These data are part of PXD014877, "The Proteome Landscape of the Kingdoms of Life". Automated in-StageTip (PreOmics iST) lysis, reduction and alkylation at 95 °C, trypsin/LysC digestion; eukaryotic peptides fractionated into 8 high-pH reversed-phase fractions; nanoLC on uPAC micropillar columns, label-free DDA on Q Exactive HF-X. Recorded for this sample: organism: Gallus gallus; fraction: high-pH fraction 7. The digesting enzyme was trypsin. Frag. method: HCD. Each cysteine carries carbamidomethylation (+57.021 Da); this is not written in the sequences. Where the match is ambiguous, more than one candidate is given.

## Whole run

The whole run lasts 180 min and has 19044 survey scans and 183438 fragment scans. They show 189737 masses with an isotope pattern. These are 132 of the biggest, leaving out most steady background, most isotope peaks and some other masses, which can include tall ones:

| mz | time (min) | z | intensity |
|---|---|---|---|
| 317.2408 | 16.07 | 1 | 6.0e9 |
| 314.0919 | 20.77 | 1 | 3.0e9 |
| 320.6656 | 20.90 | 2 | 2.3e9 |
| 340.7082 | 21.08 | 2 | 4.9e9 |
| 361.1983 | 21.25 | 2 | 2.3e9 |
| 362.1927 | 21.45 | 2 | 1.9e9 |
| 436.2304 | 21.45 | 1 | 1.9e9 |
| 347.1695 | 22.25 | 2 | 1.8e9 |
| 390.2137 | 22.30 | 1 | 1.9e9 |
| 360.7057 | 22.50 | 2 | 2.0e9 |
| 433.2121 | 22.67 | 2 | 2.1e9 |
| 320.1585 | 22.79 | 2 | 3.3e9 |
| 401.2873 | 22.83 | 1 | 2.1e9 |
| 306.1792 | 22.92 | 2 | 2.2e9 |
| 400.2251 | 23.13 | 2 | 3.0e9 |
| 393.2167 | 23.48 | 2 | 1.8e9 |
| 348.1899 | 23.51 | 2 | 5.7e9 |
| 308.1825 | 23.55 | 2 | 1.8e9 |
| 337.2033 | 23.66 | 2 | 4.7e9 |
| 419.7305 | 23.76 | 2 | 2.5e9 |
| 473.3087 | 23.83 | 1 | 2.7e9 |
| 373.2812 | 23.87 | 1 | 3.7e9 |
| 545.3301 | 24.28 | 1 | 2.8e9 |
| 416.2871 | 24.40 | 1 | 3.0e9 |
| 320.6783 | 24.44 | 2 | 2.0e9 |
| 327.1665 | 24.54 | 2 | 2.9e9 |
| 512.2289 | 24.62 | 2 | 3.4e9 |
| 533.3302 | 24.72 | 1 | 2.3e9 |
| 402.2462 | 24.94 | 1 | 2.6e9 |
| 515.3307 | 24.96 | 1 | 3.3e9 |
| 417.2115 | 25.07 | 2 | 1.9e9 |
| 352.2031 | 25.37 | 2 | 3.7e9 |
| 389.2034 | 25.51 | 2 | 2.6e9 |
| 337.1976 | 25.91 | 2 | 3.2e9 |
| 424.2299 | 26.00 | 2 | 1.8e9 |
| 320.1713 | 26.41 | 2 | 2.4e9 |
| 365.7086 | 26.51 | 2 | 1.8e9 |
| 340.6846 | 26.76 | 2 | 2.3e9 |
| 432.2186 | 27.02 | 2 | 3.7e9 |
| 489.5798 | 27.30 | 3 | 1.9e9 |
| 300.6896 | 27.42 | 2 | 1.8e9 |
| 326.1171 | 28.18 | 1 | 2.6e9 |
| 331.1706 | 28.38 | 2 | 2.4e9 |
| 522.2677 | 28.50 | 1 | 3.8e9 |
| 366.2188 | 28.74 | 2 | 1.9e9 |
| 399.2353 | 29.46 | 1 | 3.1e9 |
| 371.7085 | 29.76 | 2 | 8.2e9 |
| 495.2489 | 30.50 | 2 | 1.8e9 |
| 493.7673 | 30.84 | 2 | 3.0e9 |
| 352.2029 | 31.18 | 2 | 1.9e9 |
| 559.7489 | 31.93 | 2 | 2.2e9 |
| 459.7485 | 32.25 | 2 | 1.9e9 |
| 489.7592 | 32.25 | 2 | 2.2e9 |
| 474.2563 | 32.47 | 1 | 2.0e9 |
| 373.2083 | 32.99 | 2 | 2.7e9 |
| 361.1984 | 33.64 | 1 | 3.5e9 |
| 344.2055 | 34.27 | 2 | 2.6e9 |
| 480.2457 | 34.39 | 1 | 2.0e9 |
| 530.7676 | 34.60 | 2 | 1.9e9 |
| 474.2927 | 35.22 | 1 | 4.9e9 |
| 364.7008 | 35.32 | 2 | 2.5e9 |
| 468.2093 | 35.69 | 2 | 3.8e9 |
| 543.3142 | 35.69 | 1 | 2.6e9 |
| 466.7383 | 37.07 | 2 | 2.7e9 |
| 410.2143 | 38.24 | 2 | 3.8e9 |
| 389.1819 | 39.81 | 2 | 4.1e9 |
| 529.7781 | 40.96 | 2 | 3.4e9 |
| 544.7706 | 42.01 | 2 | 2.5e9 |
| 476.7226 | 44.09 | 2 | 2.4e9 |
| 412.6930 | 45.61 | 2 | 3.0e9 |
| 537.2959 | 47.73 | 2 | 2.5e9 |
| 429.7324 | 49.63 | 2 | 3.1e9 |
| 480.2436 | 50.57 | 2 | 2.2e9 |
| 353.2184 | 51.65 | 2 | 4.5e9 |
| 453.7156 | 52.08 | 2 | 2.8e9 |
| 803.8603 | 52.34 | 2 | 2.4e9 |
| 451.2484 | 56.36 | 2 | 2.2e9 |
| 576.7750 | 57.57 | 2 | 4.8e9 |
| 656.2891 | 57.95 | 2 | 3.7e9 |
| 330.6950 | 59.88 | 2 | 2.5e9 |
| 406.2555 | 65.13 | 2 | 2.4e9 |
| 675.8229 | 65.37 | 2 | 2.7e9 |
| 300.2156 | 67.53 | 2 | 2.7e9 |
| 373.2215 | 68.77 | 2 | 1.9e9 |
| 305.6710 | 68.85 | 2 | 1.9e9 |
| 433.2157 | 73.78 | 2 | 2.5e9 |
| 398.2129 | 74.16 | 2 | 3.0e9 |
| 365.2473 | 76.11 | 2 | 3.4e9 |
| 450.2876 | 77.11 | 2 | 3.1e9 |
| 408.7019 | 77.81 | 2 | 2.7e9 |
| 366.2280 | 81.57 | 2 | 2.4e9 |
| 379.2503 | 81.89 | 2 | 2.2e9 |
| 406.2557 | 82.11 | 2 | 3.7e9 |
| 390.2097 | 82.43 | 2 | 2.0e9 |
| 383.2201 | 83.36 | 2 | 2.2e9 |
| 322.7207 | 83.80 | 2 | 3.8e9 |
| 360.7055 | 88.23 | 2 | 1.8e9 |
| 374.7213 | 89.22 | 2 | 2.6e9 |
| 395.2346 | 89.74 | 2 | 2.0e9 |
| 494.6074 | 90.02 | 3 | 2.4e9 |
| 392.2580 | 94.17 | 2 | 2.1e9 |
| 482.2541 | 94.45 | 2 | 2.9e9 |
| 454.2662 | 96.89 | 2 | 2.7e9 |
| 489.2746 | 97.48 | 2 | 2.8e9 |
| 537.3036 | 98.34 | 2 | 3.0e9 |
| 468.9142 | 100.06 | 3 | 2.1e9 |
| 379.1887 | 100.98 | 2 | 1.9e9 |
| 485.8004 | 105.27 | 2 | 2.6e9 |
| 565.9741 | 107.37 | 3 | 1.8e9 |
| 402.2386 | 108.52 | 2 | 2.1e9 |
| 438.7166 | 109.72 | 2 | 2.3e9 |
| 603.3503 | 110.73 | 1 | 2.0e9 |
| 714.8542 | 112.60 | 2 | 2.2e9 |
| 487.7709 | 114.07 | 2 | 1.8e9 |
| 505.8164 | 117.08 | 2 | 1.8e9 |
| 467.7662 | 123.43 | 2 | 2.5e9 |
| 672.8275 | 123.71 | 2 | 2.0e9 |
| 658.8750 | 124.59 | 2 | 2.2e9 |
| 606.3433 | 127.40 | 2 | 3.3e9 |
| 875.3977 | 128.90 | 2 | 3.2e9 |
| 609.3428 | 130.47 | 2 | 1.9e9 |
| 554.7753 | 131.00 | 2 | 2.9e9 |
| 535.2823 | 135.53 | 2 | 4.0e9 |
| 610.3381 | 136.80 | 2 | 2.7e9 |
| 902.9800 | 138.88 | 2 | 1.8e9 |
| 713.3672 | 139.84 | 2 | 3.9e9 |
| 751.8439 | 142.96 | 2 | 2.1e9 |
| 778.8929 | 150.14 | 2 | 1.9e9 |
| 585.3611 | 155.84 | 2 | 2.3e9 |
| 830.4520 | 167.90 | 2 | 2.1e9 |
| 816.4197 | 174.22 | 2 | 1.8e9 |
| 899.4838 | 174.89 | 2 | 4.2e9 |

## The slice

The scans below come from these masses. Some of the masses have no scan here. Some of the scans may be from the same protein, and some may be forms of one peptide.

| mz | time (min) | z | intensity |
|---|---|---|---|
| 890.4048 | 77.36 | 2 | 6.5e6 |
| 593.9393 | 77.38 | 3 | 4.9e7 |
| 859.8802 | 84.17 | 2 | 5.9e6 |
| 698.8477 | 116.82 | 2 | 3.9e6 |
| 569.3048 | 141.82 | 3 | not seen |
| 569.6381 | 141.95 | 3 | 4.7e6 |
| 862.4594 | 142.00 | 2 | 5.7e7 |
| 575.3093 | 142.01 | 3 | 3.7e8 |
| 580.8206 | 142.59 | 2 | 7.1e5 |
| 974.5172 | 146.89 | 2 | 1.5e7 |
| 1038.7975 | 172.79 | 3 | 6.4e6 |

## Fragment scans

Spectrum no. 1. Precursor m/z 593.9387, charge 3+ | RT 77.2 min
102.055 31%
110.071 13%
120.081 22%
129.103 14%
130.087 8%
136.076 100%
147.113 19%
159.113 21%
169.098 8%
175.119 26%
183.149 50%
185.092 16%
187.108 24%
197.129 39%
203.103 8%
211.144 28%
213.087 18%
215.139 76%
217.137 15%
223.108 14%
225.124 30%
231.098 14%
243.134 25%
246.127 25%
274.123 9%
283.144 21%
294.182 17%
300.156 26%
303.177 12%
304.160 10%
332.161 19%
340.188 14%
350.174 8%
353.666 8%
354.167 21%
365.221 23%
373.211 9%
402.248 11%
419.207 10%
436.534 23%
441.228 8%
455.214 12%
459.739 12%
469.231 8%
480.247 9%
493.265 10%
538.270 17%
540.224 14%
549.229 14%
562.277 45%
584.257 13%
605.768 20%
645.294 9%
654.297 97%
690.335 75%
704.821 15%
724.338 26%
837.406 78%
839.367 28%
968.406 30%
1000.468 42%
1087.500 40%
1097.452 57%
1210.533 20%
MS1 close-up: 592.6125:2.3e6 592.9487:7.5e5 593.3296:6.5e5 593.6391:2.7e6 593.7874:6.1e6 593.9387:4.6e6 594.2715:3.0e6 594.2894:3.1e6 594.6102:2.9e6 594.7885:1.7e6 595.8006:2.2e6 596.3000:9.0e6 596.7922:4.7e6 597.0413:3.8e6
Shortlist: {"ELETPLEEDEGPHER": 0.99}
Matched peaks: y11++ 654.297; a2 215.139; y9 1097.452; a1 102.055; y8 968.406; b2-H2O 225.124; y7 839.367; y6 724.338; y1 175.119; b2 243.134; b3-H2O 354.167; y10++ 605.768; y10 1210.533; y4 538.270; y12++ 704.821; y9-H2O++ 540.224; internal PLE 340.188; y9++ 549.229; imm. H 110.071; internal PLEED 584.257; b4-H2O 455.214; y2 304.160; y11-H2O++ 645.294; y6-H2O++ 353.666; internal PLEE 469.231
Likely interfering peptide: VSYFQCVQR [z=2] - b2 187.108; y2 303.177; b3 350.174; y3 402.248; y4 562.277; y5 690.335; y6 837.406; y7 1000.468; y8 1087.500

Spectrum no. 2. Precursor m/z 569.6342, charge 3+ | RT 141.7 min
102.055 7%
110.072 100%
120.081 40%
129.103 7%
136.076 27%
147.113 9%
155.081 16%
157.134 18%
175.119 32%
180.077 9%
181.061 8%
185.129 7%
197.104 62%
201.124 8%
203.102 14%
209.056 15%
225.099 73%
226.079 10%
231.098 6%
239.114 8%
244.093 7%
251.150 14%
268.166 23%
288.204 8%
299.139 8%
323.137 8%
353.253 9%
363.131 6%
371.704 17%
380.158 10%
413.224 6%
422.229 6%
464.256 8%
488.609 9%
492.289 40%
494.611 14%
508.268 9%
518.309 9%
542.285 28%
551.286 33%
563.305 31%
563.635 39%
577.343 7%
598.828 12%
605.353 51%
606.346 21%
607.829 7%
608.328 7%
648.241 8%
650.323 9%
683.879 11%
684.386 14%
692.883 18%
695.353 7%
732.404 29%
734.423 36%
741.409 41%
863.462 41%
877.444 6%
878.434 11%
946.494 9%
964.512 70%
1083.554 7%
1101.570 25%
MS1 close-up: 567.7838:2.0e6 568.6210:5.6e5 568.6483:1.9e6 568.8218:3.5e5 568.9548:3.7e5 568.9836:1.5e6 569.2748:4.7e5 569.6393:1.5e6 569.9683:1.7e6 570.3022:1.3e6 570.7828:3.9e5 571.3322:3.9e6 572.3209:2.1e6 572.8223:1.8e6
Shortlist: {"(-17.03)-QNPGLLHTEELGFLR": 0.99}
Matched peaks: imm. H 110.072; y8 964.512; y7 863.462; y13++ 741.409; imm. F 120.081; y4 492.289; precursor-H2O+++ 563.635; y6 734.423; y9++ 551.286; y1 175.119; y13-H2O++ 732.404; y9-H2O++ 542.285; y9 1101.570; internal PGL 268.166; y12++ 692.883; internal PG 155.081; b2-NH3 209.056; y13+++ 494.611; internal TE-CO 203.102; y12-H2O++ iso1 684.386; internal LH 251.150; y10-H2O++ 598.828; y12-H2O++ 683.879; b4 380.158; b2 226.079; y8-H2O 946.494; internal PGLLH 518.309; internal HT 239.114; y2 288.204; b3 323.137; y10++ iso1 608.328; imm. E 102.055; y10++ 607.829; y9-H2O 1083.554; internal TE 231.098; b4-NH3 363.131

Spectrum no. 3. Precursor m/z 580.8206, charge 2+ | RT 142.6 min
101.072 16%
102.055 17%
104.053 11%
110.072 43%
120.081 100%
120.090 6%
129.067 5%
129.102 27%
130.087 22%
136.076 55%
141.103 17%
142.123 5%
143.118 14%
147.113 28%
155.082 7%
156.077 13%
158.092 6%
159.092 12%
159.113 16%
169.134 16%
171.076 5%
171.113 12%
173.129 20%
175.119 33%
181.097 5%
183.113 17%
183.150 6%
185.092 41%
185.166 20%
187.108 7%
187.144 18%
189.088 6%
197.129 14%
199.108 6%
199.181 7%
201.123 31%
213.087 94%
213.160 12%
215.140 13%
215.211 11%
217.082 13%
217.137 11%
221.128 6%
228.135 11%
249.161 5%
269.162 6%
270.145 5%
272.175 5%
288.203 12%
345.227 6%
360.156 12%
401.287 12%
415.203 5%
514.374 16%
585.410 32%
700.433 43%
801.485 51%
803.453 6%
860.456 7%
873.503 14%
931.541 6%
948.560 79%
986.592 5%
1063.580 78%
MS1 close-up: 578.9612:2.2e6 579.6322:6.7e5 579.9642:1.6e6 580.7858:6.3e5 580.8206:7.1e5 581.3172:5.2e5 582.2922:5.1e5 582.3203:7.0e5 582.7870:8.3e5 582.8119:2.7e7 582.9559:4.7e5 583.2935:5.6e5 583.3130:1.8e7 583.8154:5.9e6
Shortlist: {"PDFTDAIILR": 0.90}
Matched peaks: imm. F 120.081; b2 213.087; y8 948.560; y9 1063.580; y7 801.485; y6 700.433; a2 185.092; y1 175.119; y5 585.410; y4 514.374; internal TD 217.082; y3 401.287; y2 288.203; b3 360.156; internal TD-CO 189.088; y1-NH3 158.092

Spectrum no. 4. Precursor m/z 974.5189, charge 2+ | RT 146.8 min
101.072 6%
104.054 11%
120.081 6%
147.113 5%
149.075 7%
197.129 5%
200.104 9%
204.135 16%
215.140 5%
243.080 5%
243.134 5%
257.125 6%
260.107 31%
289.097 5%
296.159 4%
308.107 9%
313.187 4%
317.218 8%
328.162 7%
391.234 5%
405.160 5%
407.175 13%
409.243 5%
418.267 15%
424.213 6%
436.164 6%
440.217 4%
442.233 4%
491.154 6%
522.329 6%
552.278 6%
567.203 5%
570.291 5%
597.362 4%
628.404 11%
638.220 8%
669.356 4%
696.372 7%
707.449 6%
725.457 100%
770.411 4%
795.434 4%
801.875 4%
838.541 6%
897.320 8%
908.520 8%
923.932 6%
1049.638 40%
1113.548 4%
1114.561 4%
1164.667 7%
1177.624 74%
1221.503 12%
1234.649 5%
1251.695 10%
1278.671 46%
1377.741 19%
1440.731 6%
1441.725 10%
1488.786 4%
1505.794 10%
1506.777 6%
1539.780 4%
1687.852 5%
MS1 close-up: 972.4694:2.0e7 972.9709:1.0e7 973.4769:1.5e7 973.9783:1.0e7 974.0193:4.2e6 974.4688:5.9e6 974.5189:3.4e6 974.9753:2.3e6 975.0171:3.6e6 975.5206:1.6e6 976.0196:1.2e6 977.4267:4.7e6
Shortlist: {"ELAQQVTPGDIVSTYGIR picked at isotope +1": 0.90}
Matched peaks: y11 1177.624; y12 1278.671; y13 1377.741; y14 1505.794; y8 908.520; y6 696.372; internal AQQ 328.162; imm. Q 101.072; b4-H2O 424.213; b5-H2O 552.278; b5 570.291; b2 243.134; b12-NH3 1234.649; y16-NH3 1687.852; a2 215.140; y14-NH3 1488.786; b6 669.356; internal LAQ 313.187; y7 795.434; b7 770.411; b4 442.233; b3-H2O 296.159

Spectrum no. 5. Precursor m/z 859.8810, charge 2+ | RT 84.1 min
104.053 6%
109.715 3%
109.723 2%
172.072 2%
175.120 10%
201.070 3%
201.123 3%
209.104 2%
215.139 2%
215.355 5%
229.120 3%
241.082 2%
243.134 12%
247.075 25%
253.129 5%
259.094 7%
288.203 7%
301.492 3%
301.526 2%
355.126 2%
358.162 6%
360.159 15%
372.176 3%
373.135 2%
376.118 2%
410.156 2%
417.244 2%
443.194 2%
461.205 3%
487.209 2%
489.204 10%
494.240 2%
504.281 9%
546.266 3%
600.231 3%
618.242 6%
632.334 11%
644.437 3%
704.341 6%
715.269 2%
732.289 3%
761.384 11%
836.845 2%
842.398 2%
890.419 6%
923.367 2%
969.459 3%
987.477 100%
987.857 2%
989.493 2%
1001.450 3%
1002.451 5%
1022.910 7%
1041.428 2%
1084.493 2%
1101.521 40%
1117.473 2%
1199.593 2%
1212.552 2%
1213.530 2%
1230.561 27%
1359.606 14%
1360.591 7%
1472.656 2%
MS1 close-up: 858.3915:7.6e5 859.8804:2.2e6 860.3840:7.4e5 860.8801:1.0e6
Shortlist: {"MDLEENPEEQSEIR": 0.99}
Matched peaks: y8 987.477; y9 1101.521; y10 1230.561; b2 247.075; b3 360.159; y11 1359.606; internal LE 243.134; y6 761.384; y5 632.334; y1 175.120; b4 489.204; y4 504.281; y2 288.203; internal EE 259.094; internal DLE 358.162; b5 618.242; imm. M 104.053; y7 890.419; internal DL-CO 201.123; y8-H2O 969.459; internal DL 229.120; internal LEE 372.176; a4 461.205; b5-H2O 600.231; b6 732.289; y8++ 494.240; b6-NH3 715.269; y9-NH3 1084.493; y10-H2O 1212.552; y10-NH3 1213.530; y3 417.244; internal EEN 373.135; internal LE-CO 215.139; internal EE-H2O 241.082; internal EEN-H2O 355.126

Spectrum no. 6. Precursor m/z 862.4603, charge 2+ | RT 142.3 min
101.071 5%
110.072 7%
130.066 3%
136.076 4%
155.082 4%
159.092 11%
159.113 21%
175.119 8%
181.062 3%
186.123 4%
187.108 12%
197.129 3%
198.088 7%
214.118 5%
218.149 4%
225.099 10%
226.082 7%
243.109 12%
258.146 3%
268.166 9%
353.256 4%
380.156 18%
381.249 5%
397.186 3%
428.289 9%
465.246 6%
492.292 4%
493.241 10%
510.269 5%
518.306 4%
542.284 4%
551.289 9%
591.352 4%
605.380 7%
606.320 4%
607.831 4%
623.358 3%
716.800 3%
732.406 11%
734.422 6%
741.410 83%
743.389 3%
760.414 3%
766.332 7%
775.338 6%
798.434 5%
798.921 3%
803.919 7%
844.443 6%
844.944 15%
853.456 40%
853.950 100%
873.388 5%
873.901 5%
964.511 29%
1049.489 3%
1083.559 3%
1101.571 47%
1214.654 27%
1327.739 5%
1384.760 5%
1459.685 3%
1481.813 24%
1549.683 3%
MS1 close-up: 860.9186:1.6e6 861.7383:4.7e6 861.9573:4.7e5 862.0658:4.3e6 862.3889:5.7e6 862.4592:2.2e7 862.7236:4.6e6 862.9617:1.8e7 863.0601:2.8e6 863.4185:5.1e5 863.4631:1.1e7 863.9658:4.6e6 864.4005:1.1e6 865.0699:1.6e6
Compared with scan 2, the neutral mass is about 17.03 Da heavier. Shared peaks include that scan's y1, y4, y6, y8, y9, y9++, y10++ and y13++. Shifted by that mass: that scan's b2 to 243.109, b4 to 397.186.
Shortlist: {"QNPGLLHTEELGFLR": 0.99}
Matched peaks: precursor-NH3++ 853.950; y13++ 741.410; y9 1101.571; precursor-H2O++ 853.456; y8 964.511; y10 1214.654; y13 1481.813; b4-NH3 380.156; b2 243.109; y13-H2O++ 732.406; b5-NH3 493.241; b2-H2O 225.099; internal PGL 268.166; y9++ 551.289; y1 175.119; y5 605.380; b2-NH3 226.082; imm. H 110.072; y6 734.422; b5 510.269; y14++ 798.434; y11 1327.739; a1 101.071; internal PGLL 381.249; y12 1384.760; b6-NH3 606.320; y4 492.292; y9-H2O++ 542.284; y10++ 607.831; internal PG 155.082; internal PGLLH 518.306; b4 397.186; b6 623.358; y9-H2O 1083.559; b7 760.414; b7-NH3 743.389

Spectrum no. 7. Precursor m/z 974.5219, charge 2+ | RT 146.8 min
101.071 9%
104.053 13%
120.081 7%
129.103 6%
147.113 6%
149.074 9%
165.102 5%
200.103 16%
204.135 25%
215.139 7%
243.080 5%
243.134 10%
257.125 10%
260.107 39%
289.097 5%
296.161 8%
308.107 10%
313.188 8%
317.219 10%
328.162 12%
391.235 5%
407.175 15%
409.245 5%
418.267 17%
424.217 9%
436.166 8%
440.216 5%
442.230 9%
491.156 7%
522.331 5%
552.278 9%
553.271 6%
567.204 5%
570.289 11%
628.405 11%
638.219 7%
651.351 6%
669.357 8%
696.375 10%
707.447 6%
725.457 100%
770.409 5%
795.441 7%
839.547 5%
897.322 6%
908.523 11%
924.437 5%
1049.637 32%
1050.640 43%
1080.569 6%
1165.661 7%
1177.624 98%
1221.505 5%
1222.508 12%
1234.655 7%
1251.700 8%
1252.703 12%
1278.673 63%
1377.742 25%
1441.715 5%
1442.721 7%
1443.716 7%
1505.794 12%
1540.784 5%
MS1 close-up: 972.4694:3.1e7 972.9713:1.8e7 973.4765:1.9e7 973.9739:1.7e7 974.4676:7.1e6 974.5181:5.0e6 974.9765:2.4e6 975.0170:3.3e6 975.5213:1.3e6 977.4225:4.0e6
Shortlist: {"ELAQQVTPGDIVSTYGIR picked at isotope +1": 0.90}
Matched peaks: y11 1177.624; y12 1278.673; y13 1377.742; internal AQQ 328.162; y14 1505.794; b5 570.289; y8 908.523; y6 696.375; b2 243.134; b5-H2O 552.278; b4 442.230; b4-H2O 424.217; imm. Q 101.071; b6 669.357; b3-H2O 296.161; internal LAQ 313.188; y7 795.441; a2 215.139; y10 1080.569; b6-H2O 651.351; b7 770.409

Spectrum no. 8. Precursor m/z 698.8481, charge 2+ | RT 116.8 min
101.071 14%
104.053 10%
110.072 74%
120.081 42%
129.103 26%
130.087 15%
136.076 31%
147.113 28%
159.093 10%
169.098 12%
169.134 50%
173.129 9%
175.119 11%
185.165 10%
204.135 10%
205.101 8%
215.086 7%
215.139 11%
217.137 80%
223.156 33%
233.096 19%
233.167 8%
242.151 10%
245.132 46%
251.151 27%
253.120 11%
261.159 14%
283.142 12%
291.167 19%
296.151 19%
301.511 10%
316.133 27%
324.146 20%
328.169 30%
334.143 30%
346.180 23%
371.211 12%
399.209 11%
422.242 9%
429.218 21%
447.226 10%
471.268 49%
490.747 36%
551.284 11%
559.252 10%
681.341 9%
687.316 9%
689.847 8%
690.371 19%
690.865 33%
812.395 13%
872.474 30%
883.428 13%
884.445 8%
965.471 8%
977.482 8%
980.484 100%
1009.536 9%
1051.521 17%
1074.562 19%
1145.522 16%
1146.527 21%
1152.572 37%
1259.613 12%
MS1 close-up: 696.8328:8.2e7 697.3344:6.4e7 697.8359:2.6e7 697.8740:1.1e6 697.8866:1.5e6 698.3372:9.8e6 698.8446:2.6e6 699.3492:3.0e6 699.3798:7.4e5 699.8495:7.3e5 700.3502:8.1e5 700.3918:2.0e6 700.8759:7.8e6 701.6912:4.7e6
Shortlist: {"IMTAPANFEQFK": 0.99}
Matched peaks: y8 980.484; a2 217.137; b2 245.132; imm. F 120.081; y10 1152.572; y8++ 490.747; b3-H2O 328.169; y1 147.113; y1-H2O 129.103; b3 346.180; y9 1051.521; y1-NH3 130.087; imm. Q 101.071; y6 812.395; y7 883.428; internal PAN 283.142; b4-H2O 399.209; y4 551.284; internal PANFE 559.252; imm. M 104.053; b7-H2O 681.341; internal PANFEQ 687.316; y3 422.242; precursor-H2O++ 689.847

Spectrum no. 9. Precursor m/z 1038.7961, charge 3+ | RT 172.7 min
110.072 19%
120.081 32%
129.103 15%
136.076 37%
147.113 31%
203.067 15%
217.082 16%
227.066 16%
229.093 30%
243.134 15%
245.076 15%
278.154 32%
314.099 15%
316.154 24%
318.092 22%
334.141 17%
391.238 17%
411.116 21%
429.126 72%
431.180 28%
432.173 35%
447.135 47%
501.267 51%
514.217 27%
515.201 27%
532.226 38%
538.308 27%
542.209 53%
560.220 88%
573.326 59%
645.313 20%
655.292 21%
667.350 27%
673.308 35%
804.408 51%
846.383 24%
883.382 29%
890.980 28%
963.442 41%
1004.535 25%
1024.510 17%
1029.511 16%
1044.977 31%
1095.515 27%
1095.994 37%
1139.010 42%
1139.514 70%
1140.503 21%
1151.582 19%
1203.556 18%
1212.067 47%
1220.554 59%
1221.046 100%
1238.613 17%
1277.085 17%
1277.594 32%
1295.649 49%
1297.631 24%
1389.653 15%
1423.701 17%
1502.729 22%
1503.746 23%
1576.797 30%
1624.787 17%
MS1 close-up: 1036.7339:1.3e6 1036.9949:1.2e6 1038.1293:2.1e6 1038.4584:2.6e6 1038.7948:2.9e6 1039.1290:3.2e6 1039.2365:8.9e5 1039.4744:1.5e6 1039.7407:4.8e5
Shortlist: {"EDSDLIYSTYGEDSNQGSFSIHEFLMK picked at isotope +2": 0.99}
Matched peaks: y21++ iso1 1221.046; b5 560.220; b4-H2O 429.126; y20++ iso1 1139.514; y21++ 1220.554; b5-H2O 542.209; y6 804.408; y11 1295.649; b4 447.135; y20++ 1139.010; y17++ 963.442; a5 532.226; imm. Y 136.076; b6 673.308; y2 278.154; imm. F 120.081; y22++ iso1 1277.594; y1 147.113; y18++ 1044.977; internal DSDL 431.180; y5 667.350; y4 538.308; y8 1004.535; internal DSD 318.092; b6-H2O 655.292; a6 645.313; imm. H 110.072; y9 1151.582; y14 1624.787; y10 1238.613; y3 391.238; y12 1423.701; y22++ 1277.085; a2 217.082; b2-H2O 227.066; internal DS 203.067; b2 245.076; b3-H2O 314.099; y1-H2O 129.103

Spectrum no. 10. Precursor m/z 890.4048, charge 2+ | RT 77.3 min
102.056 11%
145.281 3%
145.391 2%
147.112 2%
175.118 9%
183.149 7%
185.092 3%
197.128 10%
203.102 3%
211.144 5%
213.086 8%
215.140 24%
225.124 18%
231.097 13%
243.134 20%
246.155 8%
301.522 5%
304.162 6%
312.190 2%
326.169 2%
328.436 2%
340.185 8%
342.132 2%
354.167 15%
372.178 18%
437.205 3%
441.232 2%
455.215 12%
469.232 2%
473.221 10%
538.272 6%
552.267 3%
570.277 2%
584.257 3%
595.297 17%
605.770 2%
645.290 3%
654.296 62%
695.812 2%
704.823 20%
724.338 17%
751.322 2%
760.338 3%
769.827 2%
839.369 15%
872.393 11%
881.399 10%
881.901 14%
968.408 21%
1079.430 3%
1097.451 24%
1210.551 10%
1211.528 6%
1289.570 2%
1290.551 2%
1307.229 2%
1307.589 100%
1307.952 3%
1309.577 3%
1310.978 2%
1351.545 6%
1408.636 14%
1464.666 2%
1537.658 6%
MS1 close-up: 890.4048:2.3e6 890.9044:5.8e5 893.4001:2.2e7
The same neutral mass as scan 1, at another charge and at about the same time. Recurring here: scan 1's y4, y6, y7, y8, y9, y10++, y11++ and y12++.
Shortlist: {"ELETPLEEDEGPHER": 0.99}
Matched peaks: y11 1307.589; y11++ 654.296; y9 1097.451; a2 215.140; y8 968.408; b2 243.134; y12++ 704.823; b2-H2O 225.124; b3 372.178; y5 595.297; y6 724.338; b3-H2O 354.167; y7 839.369; y12 1408.636; precursor-NH3++ 881.901; internal ET 231.097; b4-H2O 455.215; a1 102.056; b4 473.221; precursor-H2O++ 881.399; y1 175.118; internal ET-H2O 213.086; internal PLE 340.185; internal PL-CO 183.149; y2 304.162; y4 538.272; internal PL 211.144; y13-H2O++ 760.338; internal PLEED 584.257; y9-H2O 1079.430; b5-H2O 552.267; internal ET-CO 203.102; y11-H2O++ 645.290; y11-H2O 1289.570; y11-NH3 1290.551; y12-H2O++ 695.812; internal PLEE 469.232; internal LETP 441.232; internal TPL 312.190; y10++ 605.770; b5 570.277

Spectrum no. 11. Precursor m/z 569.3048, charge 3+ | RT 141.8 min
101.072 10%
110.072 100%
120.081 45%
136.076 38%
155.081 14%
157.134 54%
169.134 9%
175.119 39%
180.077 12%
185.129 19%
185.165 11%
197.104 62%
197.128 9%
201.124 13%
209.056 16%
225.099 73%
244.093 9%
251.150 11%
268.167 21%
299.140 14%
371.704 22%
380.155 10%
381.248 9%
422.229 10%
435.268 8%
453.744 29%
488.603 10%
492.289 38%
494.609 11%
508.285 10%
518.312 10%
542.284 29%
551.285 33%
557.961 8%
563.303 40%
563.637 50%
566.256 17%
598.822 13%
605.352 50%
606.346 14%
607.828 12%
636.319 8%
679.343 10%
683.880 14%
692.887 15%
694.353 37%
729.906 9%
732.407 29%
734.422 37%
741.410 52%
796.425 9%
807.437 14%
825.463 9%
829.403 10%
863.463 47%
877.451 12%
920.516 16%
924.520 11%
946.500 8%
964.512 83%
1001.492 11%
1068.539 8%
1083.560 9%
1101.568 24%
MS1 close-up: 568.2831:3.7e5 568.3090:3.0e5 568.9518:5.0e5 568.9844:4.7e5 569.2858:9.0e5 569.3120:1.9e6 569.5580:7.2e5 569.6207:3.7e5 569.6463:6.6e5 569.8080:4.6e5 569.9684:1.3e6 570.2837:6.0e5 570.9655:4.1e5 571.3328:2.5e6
Shortlist: no confident match

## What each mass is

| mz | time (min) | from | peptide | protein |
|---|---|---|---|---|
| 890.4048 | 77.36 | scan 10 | ELETPLEEDEGPHER | BRD7 |
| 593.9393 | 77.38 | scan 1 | ELETPLEEDEGPHER | BRD7 |
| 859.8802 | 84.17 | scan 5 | MDLEENPEEQSEIR | PPP1R36 |
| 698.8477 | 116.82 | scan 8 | IMTAPANFEQFK | PPP1R36 |
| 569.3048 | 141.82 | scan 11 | not assigned | - |
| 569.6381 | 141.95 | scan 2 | (-17.03)-QNPGLLHTEELGFLR | ST13 |
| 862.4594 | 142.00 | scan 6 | QNPGLLHTEELGFLR | ST13 |
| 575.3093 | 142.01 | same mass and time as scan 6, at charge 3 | QNPGLLHTEELGFLR | ST13 |
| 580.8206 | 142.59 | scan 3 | PDFTDAIILR | - |
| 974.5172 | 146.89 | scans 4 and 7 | ELAQQVTPGDIVSTYGIR picked at isotope +1 | BRD7 |
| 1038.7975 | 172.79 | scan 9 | EDSDLIYSTYGEDSNQGSFSIHEFLMK picked at isotope +2 | BRD7 |

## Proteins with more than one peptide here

- Scans 1, 4, 7, 9 and 10: 3 peptides of Bromodomain containing 7 (BRD7, A0A8V1A341). These scans cover residues 424-450, 477-491 and 592-609 of its 662 residues.
- Scans 5 and 8: 2 peptides of Zinc finger and BTB domain-containing protein 1 (PPP1R36, F1NNE5). These scans cover residues 87-98 and 485-498 of its 711 residues.